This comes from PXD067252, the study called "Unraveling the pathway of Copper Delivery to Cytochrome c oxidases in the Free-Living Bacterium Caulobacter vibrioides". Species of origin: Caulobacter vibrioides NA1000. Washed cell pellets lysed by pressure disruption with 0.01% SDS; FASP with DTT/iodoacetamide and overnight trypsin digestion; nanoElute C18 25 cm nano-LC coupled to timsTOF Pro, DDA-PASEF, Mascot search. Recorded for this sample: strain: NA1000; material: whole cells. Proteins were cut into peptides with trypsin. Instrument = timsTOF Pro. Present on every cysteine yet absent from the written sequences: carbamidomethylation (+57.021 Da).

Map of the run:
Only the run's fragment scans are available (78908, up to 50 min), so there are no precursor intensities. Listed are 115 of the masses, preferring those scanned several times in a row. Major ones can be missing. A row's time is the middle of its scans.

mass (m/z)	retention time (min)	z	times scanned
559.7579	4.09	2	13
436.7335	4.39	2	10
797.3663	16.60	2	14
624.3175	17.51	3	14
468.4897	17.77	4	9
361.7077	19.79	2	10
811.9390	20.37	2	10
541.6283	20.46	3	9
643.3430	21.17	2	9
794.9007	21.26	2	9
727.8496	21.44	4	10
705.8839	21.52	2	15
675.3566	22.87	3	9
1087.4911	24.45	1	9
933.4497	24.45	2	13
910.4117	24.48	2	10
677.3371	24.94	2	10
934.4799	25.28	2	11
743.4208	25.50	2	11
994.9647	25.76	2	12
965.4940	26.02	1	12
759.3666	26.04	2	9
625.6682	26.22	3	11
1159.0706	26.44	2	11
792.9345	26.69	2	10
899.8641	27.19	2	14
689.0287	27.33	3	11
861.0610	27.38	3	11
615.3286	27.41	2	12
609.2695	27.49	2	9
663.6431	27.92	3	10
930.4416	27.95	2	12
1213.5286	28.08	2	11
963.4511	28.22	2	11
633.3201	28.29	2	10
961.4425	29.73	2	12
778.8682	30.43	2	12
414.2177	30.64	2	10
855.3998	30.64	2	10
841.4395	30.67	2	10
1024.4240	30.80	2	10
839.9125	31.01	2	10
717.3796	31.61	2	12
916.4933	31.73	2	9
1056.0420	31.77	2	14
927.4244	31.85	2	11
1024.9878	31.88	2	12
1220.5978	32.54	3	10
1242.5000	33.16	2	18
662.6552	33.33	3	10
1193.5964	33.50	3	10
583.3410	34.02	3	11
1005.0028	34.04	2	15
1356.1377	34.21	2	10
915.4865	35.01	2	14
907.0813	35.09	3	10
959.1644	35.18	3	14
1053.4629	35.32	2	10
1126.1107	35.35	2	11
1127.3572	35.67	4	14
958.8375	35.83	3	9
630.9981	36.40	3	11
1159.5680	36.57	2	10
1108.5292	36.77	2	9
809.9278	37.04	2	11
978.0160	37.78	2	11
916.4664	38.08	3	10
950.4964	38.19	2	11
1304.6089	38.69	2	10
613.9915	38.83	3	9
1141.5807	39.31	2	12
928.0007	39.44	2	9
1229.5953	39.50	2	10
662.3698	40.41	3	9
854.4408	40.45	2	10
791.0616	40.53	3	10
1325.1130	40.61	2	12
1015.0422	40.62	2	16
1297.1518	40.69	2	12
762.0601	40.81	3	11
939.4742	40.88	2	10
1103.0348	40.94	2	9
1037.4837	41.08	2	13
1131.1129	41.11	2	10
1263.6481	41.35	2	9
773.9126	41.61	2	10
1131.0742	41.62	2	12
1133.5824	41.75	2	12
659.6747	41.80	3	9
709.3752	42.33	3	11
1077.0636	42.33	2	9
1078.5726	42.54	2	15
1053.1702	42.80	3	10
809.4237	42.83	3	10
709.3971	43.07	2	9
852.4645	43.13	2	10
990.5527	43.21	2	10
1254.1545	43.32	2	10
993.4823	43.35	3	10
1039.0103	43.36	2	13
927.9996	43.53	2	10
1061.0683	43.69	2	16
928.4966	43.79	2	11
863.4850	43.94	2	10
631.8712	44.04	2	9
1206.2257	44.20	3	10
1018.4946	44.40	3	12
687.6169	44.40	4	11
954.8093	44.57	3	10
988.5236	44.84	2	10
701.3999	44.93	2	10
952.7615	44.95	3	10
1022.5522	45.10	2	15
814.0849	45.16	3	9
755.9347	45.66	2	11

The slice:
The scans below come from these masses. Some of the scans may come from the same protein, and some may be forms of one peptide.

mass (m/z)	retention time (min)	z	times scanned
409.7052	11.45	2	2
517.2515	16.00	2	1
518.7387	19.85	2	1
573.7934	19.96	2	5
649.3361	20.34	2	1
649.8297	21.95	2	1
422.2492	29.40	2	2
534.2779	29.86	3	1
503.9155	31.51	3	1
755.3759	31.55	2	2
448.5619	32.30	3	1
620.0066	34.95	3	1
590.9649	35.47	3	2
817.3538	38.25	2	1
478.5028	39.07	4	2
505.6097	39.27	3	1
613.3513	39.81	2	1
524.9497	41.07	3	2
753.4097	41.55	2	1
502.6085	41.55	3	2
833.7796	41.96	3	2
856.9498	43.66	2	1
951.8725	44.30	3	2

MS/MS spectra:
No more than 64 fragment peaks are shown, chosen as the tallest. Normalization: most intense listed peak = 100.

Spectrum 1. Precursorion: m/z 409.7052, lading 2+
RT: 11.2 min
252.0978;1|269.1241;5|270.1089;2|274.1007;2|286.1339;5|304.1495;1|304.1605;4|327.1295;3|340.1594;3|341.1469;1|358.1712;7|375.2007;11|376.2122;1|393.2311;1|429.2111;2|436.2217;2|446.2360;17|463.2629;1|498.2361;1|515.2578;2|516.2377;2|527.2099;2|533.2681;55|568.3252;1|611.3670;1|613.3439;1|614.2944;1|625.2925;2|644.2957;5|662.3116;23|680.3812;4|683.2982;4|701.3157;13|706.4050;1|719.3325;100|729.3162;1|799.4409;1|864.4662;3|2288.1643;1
Ions assigned:
304.1605 y2
375.2007 y3
446.2360 y4
533.2681 y5
662.3116 y6
719.3325 y7
644.2957 b7
358.1712 y3-NH3
429.2111 y4-NH3
515.2578 y5-H2O
516.2377 y5-NH3
701.3157 y7-H2O
Assignment: VGESAAER 99%
From: Acyl-CoA dehydrogenase, short-chain specific (CCNA_01369, A0A0H3C7X5)

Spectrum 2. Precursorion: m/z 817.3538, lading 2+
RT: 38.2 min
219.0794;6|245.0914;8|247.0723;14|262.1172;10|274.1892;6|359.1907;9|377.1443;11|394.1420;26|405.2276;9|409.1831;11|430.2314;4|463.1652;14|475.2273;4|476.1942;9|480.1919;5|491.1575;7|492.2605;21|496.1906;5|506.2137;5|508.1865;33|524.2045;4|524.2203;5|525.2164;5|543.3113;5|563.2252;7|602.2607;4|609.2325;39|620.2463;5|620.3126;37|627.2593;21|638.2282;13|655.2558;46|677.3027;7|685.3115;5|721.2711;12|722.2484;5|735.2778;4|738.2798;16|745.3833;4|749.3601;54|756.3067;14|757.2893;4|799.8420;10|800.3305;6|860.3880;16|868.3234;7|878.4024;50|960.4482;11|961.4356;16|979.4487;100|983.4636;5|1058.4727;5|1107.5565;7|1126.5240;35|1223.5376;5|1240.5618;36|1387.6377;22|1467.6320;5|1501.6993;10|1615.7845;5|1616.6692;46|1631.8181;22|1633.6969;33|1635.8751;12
Ions assigned:
274.1892 y2
405.2276 y3
492.2605 y4
620.3126 y5
749.3601 y6
878.4024 y7
979.4487 y8
1126.5240 y9
1240.5618 y10
1387.6377 y11
247.0723 b2
394.1420 b3
508.1865 b4
655.2558 b5
756.3067 b6
475.2273 y4-NH3
860.3880 y7-H2O
961.4356 y8-H2O
1223.5376 y10-NH3
685.3115 y11-H2O++
491.1575 b4-NH3
638.2282 b5-NH3
868.3234 b7-NH3
219.0794 a2
480.1919 a4
627.2593 a5
1633.6969 prec
262.1172 FN internal
377.1443 DFN internal
Assignment: MDFNFTEEQSMVR 99%
From: Acyl-CoA dehydrogenase, short-chain specific (CCNA_01369, A0A0H3C7X5)
Further peaks fit a co-eluting peptide: GQATGLFSQAMIAPDK [z=2] - y3 359.1907, y4 430.2314, y5 543.3113, y10 1107.5565

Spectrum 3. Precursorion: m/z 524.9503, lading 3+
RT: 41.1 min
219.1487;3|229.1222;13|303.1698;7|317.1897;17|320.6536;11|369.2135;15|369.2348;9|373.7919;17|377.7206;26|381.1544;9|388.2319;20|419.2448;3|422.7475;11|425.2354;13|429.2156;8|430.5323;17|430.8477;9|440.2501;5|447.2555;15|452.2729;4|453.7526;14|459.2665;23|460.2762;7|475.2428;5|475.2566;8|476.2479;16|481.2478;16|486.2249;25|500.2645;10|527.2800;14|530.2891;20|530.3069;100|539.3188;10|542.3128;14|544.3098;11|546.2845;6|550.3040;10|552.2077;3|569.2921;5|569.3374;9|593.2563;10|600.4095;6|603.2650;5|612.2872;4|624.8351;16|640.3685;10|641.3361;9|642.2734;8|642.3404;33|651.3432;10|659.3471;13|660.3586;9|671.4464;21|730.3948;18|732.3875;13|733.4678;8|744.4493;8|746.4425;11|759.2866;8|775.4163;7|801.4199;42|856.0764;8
Ions assigned:
317.1897 y3
388.2319 y4
459.2665 y5
530.3069 y6
730.3948 y8
801.4199 y9
229.1222 b2
475.2566 b4
659.3471 b6
641.3361 b6-H2O
369.2135 PSLA internal
440.2501 PSLAA internal
569.2921 PSLAAE internal
Assignment: VEVFPSLAAEAAAAAR 99%
From: histidine kinase (phoR, A0A0H3C6G0)

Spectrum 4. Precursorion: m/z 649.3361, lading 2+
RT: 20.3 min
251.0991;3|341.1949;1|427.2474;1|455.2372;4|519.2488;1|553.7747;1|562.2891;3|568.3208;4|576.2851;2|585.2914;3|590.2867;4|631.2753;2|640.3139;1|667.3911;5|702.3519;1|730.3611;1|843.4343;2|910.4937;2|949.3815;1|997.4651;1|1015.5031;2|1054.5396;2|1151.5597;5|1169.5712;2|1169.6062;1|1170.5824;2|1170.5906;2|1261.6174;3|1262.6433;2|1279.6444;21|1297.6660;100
Ions assigned:
341.1949 y3
455.2372 y4
568.3208 y5
667.3911 y6
910.4937 y8
1054.5396 y10
1169.5712 y11
585.2914 y11++
631.2753 b6
730.3611 b7
843.4343 b8
1151.5597 b11
576.2851 b11++
997.4651 b10-NH3
1297.6660 prec
1170.5824 y11 isotope
Assignment: KDGSGWVLNGHK 99%
From: Acyl-CoA dehydrogenase, short-chain specific (CCNA_01369, A0A0H3C7X5)

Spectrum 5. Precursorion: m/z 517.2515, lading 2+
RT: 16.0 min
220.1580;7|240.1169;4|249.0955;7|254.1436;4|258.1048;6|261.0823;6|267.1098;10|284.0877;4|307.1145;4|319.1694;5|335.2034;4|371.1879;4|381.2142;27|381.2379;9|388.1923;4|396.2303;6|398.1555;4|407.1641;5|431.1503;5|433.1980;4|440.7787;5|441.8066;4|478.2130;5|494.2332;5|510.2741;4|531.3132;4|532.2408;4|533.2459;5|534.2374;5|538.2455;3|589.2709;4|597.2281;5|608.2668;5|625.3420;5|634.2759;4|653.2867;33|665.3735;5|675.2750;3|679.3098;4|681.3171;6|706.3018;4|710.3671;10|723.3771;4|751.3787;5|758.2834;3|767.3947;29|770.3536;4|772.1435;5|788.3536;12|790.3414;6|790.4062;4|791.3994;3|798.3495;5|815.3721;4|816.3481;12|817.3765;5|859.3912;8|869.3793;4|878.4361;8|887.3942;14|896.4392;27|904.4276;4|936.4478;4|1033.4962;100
Ions assigned:
381.2142 y3
710.3671 y6
767.3947 y7
896.4392 y8
267.1098 b2
653.2867 b6
816.3481 b7
887.3942 b8
878.4361 y8-H2O
249.0955 b2-H2O
407.1641 b4-H2O
798.3495 b7-H2O
869.3793 b8-H2O
788.3536 a7
859.3912 a8
1033.4962 prec
Assignment: HEGTLDYAK 99%
From: Acyl-CoA dehydrogenase, short-chain specific (CCNA_01369, A0A0H3C7X5)

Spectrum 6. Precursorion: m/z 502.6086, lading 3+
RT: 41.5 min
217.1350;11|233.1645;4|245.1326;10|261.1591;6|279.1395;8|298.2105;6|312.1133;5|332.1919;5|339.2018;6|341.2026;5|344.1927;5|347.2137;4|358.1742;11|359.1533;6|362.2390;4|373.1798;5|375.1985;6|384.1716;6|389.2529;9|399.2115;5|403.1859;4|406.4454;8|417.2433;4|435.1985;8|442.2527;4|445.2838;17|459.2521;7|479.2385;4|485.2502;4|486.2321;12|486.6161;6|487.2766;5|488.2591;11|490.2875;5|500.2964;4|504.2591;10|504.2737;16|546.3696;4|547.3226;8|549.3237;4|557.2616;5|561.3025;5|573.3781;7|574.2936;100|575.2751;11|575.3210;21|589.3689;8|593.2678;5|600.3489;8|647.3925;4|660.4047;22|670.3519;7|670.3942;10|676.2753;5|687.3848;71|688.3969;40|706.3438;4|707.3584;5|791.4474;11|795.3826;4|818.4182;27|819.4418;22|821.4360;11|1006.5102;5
Ions assigned:
375.1985 y3
574.2936 y5
687.3848 y6
344.1927 y6++
818.4182 y7
575.3210 b5
688.3969 b6
819.4418 b7
358.1742 y3-NH3
485.2502 y4-H2O
486.2321 y4-NH3
557.2616 y5-NH3
279.1395 y5-NH3++
670.3519 y6-NH3
670.3942 b6-H2O
547.3226 a5
660.4047 a6
791.4474 a7
217.1350 IM-CO internal
233.1645 FL-CO internal
245.1326 IM internal
261.1591 FL internal
298.2105 LAI internal
389.2529 KFL internal
445.2838 FLAI internal
Assignment: DKFLAIMLAQAER 99%
From: histidine kinase (phoR, A0A0H3C6G0)

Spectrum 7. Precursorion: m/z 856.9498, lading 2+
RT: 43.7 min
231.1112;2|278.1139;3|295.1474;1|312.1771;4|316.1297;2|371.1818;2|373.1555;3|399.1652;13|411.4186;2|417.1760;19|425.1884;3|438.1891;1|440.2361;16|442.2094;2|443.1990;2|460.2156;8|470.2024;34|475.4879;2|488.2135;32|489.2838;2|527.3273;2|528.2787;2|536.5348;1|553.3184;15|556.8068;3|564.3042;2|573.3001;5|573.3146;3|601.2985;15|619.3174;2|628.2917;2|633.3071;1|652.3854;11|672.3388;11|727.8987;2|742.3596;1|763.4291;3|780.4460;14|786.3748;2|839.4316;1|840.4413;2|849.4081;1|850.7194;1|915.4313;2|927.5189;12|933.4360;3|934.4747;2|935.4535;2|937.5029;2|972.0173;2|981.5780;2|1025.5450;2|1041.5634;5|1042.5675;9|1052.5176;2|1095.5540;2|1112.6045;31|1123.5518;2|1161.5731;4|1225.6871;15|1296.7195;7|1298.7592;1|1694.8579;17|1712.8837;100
Ions assigned:
312.1771 y2
440.2361 y3
553.3184 y4
652.3854 y5
780.4460 y6
927.5189 y7
1041.5634 y8
1112.6045 y9
556.8068 y9++
1225.6871 y10
1296.7195 y11
727.8987 y13++
316.1297 b3
417.1760 b4
488.2135 b5
601.2985 b6
672.3388 b7
786.3748 b8
933.4360 b9
295.1474 y2-NH3
763.4291 y6-NH3
1095.5540 y9-NH3
399.1652 b4-H2O
470.2024 b5-H2O
915.4313 b9-H2O
231.1112 a2
573.3001 a6
1712.8837 prec
Assignment: [-17.0265]-QFGTAIANFQVLQHR 99%
From: Acyl-CoA dehydrogenase, short-chain specific (CCNA_01369, A0A0H3C7X5)

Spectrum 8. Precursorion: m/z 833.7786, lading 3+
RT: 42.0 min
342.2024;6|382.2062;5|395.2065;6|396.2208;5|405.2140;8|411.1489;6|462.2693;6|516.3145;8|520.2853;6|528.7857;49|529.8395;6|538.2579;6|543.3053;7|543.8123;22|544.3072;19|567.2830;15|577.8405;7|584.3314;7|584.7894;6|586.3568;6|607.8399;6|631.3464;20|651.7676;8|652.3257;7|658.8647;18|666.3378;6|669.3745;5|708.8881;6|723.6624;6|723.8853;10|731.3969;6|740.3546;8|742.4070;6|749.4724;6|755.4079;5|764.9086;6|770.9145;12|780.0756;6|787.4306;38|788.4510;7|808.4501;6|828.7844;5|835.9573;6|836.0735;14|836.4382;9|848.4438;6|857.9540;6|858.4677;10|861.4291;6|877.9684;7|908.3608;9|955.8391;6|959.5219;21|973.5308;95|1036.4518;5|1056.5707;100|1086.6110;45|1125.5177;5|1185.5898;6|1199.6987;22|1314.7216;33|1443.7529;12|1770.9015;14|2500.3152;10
Ions assigned:
516.3145 y4
631.3464 y5
787.4306 y7
858.4677 y8
959.5219 y9
1056.5707 y10
528.7857 y10++
973.5308 b9
1086.6110 b10
543.8123 b10++
1199.6987 b11
1314.7216 b12
1443.7529 b13
770.9145 b14++
584.7894 y11-NH3++
848.4438 b16-NH3++
342.2024 ILD internal
Assignment: AMVHQPPVLILDEPTAGVDVELR 90%
From: ABC transporter ATP-binding protein (CCNA_00188, A0A0H3C4N4)

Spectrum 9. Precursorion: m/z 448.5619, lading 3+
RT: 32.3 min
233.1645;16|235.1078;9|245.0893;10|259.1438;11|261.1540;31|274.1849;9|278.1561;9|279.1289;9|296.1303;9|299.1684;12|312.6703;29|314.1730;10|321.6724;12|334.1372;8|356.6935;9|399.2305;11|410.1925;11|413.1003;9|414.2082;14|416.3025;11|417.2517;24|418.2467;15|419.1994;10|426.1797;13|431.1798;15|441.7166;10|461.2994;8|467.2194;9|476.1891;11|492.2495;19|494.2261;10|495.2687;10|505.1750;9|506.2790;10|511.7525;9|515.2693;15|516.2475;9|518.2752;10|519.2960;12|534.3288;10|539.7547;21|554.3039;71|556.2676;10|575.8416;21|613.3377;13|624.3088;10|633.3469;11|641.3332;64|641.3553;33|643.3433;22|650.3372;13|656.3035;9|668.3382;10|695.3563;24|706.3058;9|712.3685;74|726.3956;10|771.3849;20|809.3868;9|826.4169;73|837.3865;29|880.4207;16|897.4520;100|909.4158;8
Ions assigned:
417.2517 y3
554.3039 y4
641.3332 y5
712.3685 y6
356.6935 y6++
826.4169 y7
897.4520 y8
334.1372 b3
399.2305 y3-H2O
624.3088 y5-NH3
695.3563 y6-NH3
809.3868 y7-NH3
880.4207 y8-NH3
909.4158 b9-H2O
299.1684 LAN internal
Assignment: ADFLANASHELR 99%
From: histidine kinase (phoR, A0A0H3C6G0)

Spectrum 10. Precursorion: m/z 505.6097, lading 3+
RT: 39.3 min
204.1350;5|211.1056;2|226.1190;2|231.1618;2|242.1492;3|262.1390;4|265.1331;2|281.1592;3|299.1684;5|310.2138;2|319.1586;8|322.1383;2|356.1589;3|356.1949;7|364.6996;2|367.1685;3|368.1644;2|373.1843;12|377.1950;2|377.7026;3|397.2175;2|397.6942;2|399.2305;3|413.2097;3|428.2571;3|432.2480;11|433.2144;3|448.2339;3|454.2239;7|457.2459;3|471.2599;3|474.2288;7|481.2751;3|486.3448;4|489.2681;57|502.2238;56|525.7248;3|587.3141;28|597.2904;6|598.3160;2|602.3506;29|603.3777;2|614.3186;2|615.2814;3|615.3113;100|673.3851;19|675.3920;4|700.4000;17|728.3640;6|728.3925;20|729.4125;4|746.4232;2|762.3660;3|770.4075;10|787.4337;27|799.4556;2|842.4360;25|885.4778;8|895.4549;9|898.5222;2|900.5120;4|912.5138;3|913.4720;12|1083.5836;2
Ions assigned:
262.1390 y2
319.1586 y3
432.2480 y4
489.2681 y5
602.3506 y6
673.3851 y7
787.4337 y8
900.5120 y9
373.1843 b3
502.2238 b4
615.3113 b5
728.3925 b6
364.6996 b6++
842.4360 b7
913.4720 b8
457.2459 b8++
1083.5836 b10
471.2599 y5-H2O
770.4075 y8-NH3
356.1589 b3-NH3
597.2904 b5-H2O
413.2097 b7-NH3++
895.4549 b8-H2O
448.2339 b8-H2O++
474.2288 a4
587.3141 a5
700.4000 a6
885.4778 a8
242.1492 ALG internal
299.1684 LNA internal
356.1949 NALG internal
Assignment: RTDELLNALGLGDK 99%
From: ABC transporter ATP-binding protein (CCNA_00188, A0A0H3C4N4)

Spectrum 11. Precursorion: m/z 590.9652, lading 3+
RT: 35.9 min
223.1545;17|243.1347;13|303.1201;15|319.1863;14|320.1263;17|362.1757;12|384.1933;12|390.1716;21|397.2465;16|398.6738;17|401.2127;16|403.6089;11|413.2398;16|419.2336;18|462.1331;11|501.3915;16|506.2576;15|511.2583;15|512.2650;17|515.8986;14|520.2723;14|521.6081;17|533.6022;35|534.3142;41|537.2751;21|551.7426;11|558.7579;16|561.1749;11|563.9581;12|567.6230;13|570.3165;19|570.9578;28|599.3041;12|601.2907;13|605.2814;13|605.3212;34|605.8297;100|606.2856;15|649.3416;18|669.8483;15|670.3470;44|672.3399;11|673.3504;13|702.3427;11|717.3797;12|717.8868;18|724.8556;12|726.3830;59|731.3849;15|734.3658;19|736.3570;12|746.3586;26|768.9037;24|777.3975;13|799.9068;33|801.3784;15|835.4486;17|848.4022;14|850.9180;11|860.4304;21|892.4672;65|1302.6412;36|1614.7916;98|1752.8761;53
Ions assigned:
534.3142 y4
649.3416 y5
835.4486 y7
892.4672 y8
520.2723 y9++
605.3212 y11++
669.8483 y12++
726.3830 y13++
799.9068 y14++
533.6022 y14+++
320.1263 b3
731.3849 y6-NH3
511.2583 y9-H2O++
717.3797 y13-H2O++
362.1757 TM[+15.9949]I internal
390.1716 M[+15.9949]IE internal
413.2398 IEGL internal
717.8868 y13-H2O++ isotope
Assignment: ATM[+15.9949]IEGLFGSVDHHLK 99%
From: Acyl-CoA dehydrogenase, short-chain specific (CCNA_01369, A0A0H3C7X5)

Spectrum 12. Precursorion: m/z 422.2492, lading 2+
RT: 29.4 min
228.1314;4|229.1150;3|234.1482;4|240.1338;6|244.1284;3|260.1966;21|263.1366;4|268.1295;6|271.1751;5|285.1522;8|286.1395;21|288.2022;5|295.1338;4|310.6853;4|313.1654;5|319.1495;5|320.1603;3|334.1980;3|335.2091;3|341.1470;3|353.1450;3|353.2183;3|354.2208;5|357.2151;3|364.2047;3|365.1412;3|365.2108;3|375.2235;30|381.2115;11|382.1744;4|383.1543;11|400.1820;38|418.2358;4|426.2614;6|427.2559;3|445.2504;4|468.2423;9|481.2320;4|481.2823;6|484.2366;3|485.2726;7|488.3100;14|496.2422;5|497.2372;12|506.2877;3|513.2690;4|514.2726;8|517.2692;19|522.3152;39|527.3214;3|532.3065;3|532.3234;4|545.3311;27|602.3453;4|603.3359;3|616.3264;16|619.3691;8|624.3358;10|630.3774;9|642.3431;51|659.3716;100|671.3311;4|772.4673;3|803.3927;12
Ions assigned:
260.1966 y2
375.2235 y3
488.3100 y4
545.3311 y5
659.3716 y6
772.4673 y7
357.2151 y3-H2O
527.3214 y5-H2O
642.3431 y6-NH3
271.1751 a3
286.1395 GID internal
400.1820 NGID internal
Assignment: ALNGIDLK 95%
From: ABC transporter ATP-binding protein (CCNA_00188, A0A0H3C4N4)

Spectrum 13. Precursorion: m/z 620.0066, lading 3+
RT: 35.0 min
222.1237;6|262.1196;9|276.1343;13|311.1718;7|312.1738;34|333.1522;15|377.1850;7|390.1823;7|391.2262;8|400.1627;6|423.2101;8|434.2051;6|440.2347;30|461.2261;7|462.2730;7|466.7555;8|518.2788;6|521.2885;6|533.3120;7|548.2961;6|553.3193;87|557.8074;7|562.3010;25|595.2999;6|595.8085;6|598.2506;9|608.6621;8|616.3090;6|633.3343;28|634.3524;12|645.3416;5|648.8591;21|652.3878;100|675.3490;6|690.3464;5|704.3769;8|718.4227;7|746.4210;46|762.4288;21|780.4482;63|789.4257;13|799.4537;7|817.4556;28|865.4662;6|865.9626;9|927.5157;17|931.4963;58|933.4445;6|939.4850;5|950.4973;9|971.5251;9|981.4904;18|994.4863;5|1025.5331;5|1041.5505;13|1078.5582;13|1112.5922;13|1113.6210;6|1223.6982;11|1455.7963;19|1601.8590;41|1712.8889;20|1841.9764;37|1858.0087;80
Compared with scan 7, this peptide measures about 145.11 Da heavier. Shared peaks include that scan's y2, y3, y4, y5, y6, y7, y8 and y9. Shifted by that mass: that scan's b4 to 562.3010 (b5 here), b5 to 633.3343 (b6 here), b6 to 746.4210 (b7 here), b7 to 817.4556 (b8 here), b8 to 931.4963 (b9 here).
Ions assigned:
312.1738 y2
440.2347 y3
553.3193 y4
652.3878 y5
780.4482 y6
927.5157 y7
1041.5505 y8
521.2885 y8++
1112.5922 y9
648.8591 y11++
1601.8590 y14
865.4662 y15++
562.3010 b5
633.3343 b6
746.4210 b7
817.4556 b8
931.4963 b9
1078.5582 b10
423.2101 y3-NH3
548.2961 y9-NH3++
1712.8889 y15-NH3
222.1237 b4-H2O++
616.3090 b6-NH3
799.4537 b8-H2O
595.2999 b11-NH3++
718.4227 a7
1858.0087 prec
262.1196 NF internal
276.1343 QF internal
333.1522 QFG internal
434.2051 QFGT internal
865.9626 y15++ isotope
Assignment: KQFGTAIANFQVLQHR 99%
From: Acyl-CoA dehydrogenase, short-chain specific (CCNA_01369, A0A0H3C7X5)

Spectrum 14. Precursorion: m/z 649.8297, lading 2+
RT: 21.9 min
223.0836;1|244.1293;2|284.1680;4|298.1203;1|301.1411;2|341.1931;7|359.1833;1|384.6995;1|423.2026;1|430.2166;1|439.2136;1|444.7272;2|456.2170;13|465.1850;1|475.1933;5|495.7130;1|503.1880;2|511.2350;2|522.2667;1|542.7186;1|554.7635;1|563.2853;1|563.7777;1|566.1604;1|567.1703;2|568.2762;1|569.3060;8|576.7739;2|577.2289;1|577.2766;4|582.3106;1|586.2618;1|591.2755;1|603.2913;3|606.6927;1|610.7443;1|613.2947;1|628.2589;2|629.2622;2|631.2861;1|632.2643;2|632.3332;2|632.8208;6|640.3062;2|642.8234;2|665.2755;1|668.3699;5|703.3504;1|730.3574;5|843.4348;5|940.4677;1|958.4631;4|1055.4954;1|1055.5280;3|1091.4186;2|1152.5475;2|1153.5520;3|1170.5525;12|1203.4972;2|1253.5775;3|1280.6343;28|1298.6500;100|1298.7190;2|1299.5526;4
Relative to scan 4, the neutral mass is about 0.99 Da heavier. Shared peaks include scan 4's b6, b7, b8 and y3. Shifted by that mass, divided by the ion's charge: that scan's b11 to 1152.5475, b11++ to 576.7739, y4 to 456.2170, y5 to 569.3060, y6 to 668.3699.
Ions assigned:
284.1680 y2
341.1931 y3
456.2170 y4
569.3060 y5
668.3699 y6
1055.5280 y10
1170.5525 y11
244.1293 b2
631.2861 b6
730.3574 b7
843.4348 b8
958.4631 b9
1152.5475 b11
576.7739 b11++
577.2766 y11-NH3++
940.4677 b9-H2O
603.2913 a6
1298.6500 prec
Assignment: KDGSGWVLN[+0.9840]GHK 99%
From: Acyl-CoA dehydrogenase, short-chain specific (CCNA_01369, A0A0H3C7X5)

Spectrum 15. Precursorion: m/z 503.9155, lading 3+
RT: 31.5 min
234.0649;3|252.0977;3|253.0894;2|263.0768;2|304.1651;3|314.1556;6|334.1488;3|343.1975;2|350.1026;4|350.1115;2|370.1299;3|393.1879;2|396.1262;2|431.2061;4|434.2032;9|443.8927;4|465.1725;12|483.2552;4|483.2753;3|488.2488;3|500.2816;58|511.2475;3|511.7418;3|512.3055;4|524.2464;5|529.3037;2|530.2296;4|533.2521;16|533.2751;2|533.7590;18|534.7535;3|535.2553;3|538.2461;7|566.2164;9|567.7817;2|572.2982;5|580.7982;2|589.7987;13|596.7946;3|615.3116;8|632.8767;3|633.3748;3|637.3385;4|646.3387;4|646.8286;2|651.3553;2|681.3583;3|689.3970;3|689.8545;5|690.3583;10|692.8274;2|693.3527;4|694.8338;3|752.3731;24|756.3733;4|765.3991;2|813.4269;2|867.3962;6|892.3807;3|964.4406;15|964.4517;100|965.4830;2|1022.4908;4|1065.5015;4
Ions assigned:
304.1651 y2
500.2816 y4
615.3116 y5
752.3731 y6
867.3962 y7
434.2032 y7++
964.4517 y8
1065.5015 y9
533.2521 y9++
589.7987 y10++
646.3387 y11++
689.8545 y12++
483.2552 y4-NH3
524.2464 y9-H2O++
637.3385 y11-H2O++
314.1556 b3-H2O
465.1725 PDHD internal
533.7590 y9++ isotope
Assignment: MSLLTPDHDPVER 99%
From: histidine kinase (phoR, A0A0H3C6G0)

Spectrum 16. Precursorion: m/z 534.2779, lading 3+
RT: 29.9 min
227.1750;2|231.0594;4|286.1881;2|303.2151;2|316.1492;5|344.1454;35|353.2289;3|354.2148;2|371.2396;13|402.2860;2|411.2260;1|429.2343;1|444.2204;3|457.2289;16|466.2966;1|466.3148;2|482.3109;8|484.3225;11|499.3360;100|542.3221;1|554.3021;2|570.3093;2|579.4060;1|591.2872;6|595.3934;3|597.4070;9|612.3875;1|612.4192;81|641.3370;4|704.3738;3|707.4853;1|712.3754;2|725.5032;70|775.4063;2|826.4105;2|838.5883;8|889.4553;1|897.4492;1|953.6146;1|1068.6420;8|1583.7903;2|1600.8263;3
Compared with scan 9, this peptide measures about 257.15 Da heavier. Recurring here: scan 9's y4, y5, y6, y7 and y8. Moved by the same mass: that scan's b3 to 591.2872 (b5 here).
Ions assigned:
554.3021 y4
641.3370 y5
712.3754 y6
826.4105 y7
897.4492 y8
444.2204 b4
591.2872 b5
704.3738 b6
775.4063 b7
889.4553 b8
570.3093 y10-H2O++
1600.8263 prec
Assignment: TRADFLANASHELR 90%
From: histidine kinase (phoR, A0A0H3C6G0)
Further peaks fit a co-eluting peptide: DDIIIPVRK [z=2] - b2 231.0594, y2 303.2151, b3 344.1454, b4 457.2289, y4 499.3360, y5 612.4192, y6 725.5032, y7 838.5883, y8 953.6146

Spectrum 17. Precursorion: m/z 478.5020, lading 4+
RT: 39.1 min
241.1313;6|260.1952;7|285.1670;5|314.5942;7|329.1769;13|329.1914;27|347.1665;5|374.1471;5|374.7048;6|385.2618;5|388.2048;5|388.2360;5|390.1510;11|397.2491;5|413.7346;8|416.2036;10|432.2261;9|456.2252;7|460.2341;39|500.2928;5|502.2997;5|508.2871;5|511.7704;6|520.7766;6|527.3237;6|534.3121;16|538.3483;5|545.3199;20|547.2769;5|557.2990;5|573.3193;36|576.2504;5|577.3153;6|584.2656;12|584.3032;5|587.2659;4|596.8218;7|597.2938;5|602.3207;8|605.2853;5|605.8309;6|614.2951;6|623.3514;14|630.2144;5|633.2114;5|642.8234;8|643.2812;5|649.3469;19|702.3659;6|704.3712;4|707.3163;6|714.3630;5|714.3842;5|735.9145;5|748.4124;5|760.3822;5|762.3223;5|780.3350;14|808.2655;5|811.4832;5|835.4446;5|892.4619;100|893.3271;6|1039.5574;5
Compared with scan 11, this peptide measures about 140.11 Da heavier. Shared peaks include scan 11's y4, y5, y7 and y8. Moved by the same mass: that scan's b3 to 460.2341 (b4 here).
Ions assigned:
260.1952 y2
397.2491 y3
534.3121 y4
649.3469 y5
748.4124 y6
374.7048 y6++
835.4446 y7
892.4619 y8
329.1914 b3
460.2341 b4
573.3193 b5
702.3659 b6
545.3199 a5
390.1510 DHH internal
Assignment: RATMIEGLFGSVDHHLK 99%
From: Acyl-CoA dehydrogenase, short-chain specific (CCNA_01369, A0A0H3C7X5)

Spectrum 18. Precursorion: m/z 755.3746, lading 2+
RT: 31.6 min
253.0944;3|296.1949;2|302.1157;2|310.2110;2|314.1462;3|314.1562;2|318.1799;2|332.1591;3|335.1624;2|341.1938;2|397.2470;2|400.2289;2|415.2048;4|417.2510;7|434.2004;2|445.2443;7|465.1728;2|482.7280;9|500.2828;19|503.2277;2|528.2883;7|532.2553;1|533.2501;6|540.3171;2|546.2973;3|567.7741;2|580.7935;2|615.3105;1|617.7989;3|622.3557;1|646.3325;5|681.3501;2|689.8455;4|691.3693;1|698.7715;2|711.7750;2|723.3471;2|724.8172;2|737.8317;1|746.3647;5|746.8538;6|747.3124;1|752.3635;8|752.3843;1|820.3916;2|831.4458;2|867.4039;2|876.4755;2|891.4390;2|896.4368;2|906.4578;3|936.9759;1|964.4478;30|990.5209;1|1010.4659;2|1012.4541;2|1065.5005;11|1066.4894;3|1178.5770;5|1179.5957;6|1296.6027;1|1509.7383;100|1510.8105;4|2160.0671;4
Same neutral mass as scan 15, in a different charge state and at about the same time. The peaks in common include scan 15's y6, y7, y7++, y8, y9, y9++, y11++ and y12++.
Ions assigned:
500.2828 y4
615.3105 y5
752.3635 y6
867.4039 y7
434.2004 y7++
964.4478 y8
482.7280 y8++
1065.5005 y9
533.2501 y9++
1178.5770 y10
646.3325 y11++
689.8455 y12++
332.1591 b3
445.2443 b4
546.2973 b5
1010.4659 b9
580.7935 y10-H2O++
681.3501 y12-NH3++
314.1562 b3-H2O
528.2883 b5-H2O
417.2510 a4
746.3647 prec-H2O++
746.8538 prec-NH3++
1509.7383 prec
253.0944 DH internal
465.1728 PDHD internal
Assignment: MSLLTPDHDPVER 99%
From: histidine kinase (phoR, A0A0H3C6G0)

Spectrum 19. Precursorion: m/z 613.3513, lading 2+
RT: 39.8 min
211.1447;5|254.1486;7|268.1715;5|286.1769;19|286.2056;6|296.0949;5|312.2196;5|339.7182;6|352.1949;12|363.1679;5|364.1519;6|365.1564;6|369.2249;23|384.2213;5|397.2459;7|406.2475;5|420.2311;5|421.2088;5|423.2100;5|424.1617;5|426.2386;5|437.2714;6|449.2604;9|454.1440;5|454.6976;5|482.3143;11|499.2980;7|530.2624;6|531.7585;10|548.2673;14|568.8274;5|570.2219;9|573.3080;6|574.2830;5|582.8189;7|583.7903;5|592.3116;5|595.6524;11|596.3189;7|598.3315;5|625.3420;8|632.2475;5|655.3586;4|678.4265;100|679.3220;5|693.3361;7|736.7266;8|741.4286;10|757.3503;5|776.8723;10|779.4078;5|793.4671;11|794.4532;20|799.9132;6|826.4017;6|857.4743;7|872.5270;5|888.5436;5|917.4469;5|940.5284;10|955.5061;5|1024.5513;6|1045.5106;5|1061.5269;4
Ions assigned:
369.2249 y3
482.3143 y4
678.4265 y6
339.7182 y6++
793.4671 y7
940.5284 y8
286.1769 b3
548.2673 b5
857.4743 b8
352.1949 y3-NH3
1024.5513 y9-NH3
568.8274 y10-H2O++
530.2624 b5-H2O
211.1447 LP internal
364.1519 TFD internal
Assignment: ALTFDPVLPPR 99%
From: histidine kinase (phoR, A0A0H3C6G0)

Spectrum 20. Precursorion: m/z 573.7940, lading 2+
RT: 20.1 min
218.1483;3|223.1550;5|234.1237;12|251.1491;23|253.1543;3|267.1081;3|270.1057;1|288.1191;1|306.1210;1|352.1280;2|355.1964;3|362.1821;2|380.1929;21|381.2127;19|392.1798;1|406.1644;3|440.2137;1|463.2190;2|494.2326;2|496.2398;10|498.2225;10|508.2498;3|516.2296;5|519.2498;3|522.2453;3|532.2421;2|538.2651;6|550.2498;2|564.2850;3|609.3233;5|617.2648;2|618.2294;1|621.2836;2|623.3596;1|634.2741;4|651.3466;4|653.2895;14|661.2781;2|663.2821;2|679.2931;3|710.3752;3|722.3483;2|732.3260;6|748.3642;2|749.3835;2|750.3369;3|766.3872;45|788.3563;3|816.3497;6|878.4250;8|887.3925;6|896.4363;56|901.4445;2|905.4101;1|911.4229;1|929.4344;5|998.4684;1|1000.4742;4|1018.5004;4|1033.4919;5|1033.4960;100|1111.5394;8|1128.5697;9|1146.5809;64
Against scan 5, this peptide measures about 113.09 Da heavier. Shared peaks include that scan's y3, y6 and y8. Shifted by that mass: that scan's b2 to 380.1929 (b3 here), b7 to 929.4344 (b8 here), b8 to 1000.4742 (b9 here).
Ions assigned:
218.1483 y2
381.2127 y3
496.2398 y4
609.3233 y5
710.3752 y6
896.4363 y8
1033.4960 y9
251.1491 b2
380.1929 b3
538.2651 b5
651.3466 b6
929.4344 b8
1000.4742 b9
749.3835 y7-H2O
878.4250 y8-H2O
440.2137 y8-NH3++
508.2498 y9-H2O++
362.1821 b3-H2O
748.3642 b7-H2O
911.4229 b8-H2O
223.1550 a2
901.4445 a8
1146.5809 prec
267.1081 HE internal
288.1191 EGT internal
392.1798 LDY internal
463.2190 LDYA internal
Assignment: LHEGTLDYAK 99%
From: Acyl-CoA dehydrogenase, short-chain specific (CCNA_01369, A0A0H3C7X5)

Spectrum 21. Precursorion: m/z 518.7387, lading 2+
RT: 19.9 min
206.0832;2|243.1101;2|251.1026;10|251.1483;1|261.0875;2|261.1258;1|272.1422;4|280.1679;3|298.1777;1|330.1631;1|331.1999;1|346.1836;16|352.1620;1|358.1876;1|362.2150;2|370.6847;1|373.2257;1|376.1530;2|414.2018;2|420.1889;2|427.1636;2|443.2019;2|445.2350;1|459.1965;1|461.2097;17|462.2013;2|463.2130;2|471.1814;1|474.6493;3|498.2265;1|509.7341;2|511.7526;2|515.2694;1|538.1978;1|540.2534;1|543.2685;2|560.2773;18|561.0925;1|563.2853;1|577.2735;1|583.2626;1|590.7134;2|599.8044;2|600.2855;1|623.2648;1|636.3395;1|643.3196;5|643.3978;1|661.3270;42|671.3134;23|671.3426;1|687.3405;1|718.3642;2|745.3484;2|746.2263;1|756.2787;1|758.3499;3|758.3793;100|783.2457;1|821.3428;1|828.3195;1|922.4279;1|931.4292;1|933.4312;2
Ions assigned:
346.1836 y3
461.2097 y4
560.2773 y5
661.3270 y6
758.3793 y7
376.1530 b3
443.2019 y4-H2O
643.3196 y6-H2O
370.6847 y7-H2O++
261.0875 b2-H2O
251.1026 a2
509.7341 prec-H2O++
261.1258 YP internal
280.1679 PTV-H2O internal
298.1777 PTV internal
Assignment: DYPTVDGNR 99%
From: Acyl-CoA dehydrogenase, short-chain specific (CCNA_01369, A0A0H3C7X5)

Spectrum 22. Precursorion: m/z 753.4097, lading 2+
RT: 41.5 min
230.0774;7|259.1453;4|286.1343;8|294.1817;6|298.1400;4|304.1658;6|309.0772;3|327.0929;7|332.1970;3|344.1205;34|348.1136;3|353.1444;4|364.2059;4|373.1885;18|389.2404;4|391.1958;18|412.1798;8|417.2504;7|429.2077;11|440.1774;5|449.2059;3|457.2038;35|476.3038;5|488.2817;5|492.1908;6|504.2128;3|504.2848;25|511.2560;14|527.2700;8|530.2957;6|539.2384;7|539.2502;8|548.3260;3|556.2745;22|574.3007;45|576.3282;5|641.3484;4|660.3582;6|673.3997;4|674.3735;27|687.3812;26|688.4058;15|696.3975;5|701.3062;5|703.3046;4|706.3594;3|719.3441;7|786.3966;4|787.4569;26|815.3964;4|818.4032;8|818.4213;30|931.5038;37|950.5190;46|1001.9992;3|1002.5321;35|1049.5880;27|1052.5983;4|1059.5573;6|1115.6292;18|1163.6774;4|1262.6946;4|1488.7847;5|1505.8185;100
Same neutral mass as scan 6, in a different charge state and at about the same time. The peaks in common include that scan's b6, y5, y6 and y7.
Ions assigned:
304.1658 y2
574.3007 y5
687.3812 y6
818.4213 y7
931.5038 y8
1002.5321 y9
1115.6292 y10
1262.6946 y11
391.1958 b3
504.2848 b4
688.4058 b6
373.1885 b3-H2O
1505.8185 prec
332.1970 FLA internal
Assignment: DKFLAIMLAQAER 99%
From: histidine kinase (phoR, A0A0H3C6G0)
Further peaks fit a co-eluting peptide: NDNIVYIGDLIQK [z=2] - b2 230.0774, b3 344.1205, b4 457.2038, b5 556.2745, b6 719.3441

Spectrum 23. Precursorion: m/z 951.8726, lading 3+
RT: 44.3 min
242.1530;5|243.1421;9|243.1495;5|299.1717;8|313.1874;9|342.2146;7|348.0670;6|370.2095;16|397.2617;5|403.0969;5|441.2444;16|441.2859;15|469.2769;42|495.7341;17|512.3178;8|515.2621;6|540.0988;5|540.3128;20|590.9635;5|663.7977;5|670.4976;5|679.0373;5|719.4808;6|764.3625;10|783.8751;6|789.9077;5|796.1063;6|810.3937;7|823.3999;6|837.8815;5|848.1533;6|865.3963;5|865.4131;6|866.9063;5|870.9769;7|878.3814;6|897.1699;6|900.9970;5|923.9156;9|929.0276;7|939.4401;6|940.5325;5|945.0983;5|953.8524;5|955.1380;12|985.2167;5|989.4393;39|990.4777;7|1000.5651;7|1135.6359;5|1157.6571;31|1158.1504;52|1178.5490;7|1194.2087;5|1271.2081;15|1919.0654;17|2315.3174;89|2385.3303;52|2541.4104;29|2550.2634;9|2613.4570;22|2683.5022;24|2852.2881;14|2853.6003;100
Ions assigned:
1919.0654 y18
1157.6571 y22++
2385.3303 y23
2541.4104 y25
1271.2081 y25++
2683.5022 y27
242.1530 b3
313.1874 b4
370.2095 b5
469.2769 b6
540.3128 b7
342.2146 a5
441.2859 a6
512.3178 a7
2853.6003 prec
299.1717 NAL internal
1158.1504 y22++ isotope
Assignment: AVAAGVAPNALAQPVAKPVEPPFAAILDR 90%
From: histidine kinase (phoR, A0A0H3C6G0)

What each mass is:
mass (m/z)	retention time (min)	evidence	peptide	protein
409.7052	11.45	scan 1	VGESAAER	Acyl-CoA dehydrogenase, short-chain specific (A0A0H3C7X5)
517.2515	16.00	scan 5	HEGTLDYAK	Acyl-CoA dehydrogenase, short-chain specific (A0A0H3C7X5)
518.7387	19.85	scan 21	DYPTVDGNR	Acyl-CoA dehydrogenase, short-chain specific (A0A0H3C7X5)
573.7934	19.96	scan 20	LHEGTLDYAK	Acyl-CoA dehydrogenase, short-chain specific (A0A0H3C7X5)
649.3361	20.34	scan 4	KDGSGWVLNGHK	Acyl-CoA dehydrogenase, short-chain specific (A0A0H3C7X5)
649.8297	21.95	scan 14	KDGSGWVLN[+0.9840]GHK	Acyl-CoA dehydrogenase, short-chain specific (A0A0H3C7X5)
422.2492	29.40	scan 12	ALNGIDLK	ABC transporter ATP-binding protein (A0A0H3C4N4)
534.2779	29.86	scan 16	TRADFLANASHELR	phoR
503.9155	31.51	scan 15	MSLLTPDHDPVER	phoR
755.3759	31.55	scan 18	MSLLTPDHDPVER	phoR
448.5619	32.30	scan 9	ADFLANASHELR	phoR
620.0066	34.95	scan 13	KQFGTAIANFQVLQHR	Acyl-CoA dehydrogenase, short-chain specific (A0A0H3C7X5)
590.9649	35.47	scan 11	ATM[+15.9949]IEGLFGSVDHHLK	Acyl-CoA dehydrogenase, short-chain specific (A0A0H3C7X5)
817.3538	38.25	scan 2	MDFNFTEEQSMVR	Acyl-CoA dehydrogenase, short-chain specific (A0A0H3C7X5)
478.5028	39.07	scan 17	RATMIEGLFGSVDHHLK	Acyl-CoA dehydrogenase, short-chain specific (A0A0H3C7X5)
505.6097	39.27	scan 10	RTDELLNALGLGDK	ABC transporter ATP-binding protein (A0A0H3C4N4)
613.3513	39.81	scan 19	ALTFDPVLPPR	phoR
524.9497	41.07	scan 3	VEVFPSLAAEAAAAAR	phoR
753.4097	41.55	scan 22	DKFLAIMLAQAER	phoR
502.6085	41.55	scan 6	DKFLAIMLAQAER	phoR
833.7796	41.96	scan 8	AMVHQPPVLILDEPTAGVDVELR	ABC transporter ATP-binding protein (A0A0H3C4N4)
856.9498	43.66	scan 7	[-17.0265]-QFGTAIANFQVLQHR	Acyl-CoA dehydrogenase, short-chain specific (A0A0H3C7X5)
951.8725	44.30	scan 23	AVAAGVAPNALAQPVAKPVEPPFAAILDR	phoR

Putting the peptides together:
- Scans 1, 2, 4, 5, 7, 11, 13, 14, 17, 20 and 21: 10 peptides of Acyl-CoA dehydrogenase, short-chain specific (CCNA_01369, A0A0H3C7X5). These scans cover residues 1-13, 143-154, 198-206, 253-262, 265-280, 302-309 and 352-368 of its 379 residues.
- Scans 3, 6, 9, 15, 16, 18, 19, 22 and 23: 7 peptides of histidine kinase (phoR, A0A0H3C6G0). These scans cover residues 62-90, 201-214, 239-251, 298-308, 343-358 and 365-377 of its 471 residues.
- Scans 8, 10 and 12: 3 peptides of ABC transporter ATP-binding protein (CCNA_00188, A0A0H3C4N4). These scans cover residues 28-35, 122-135 and 156-178 of its 320 residues.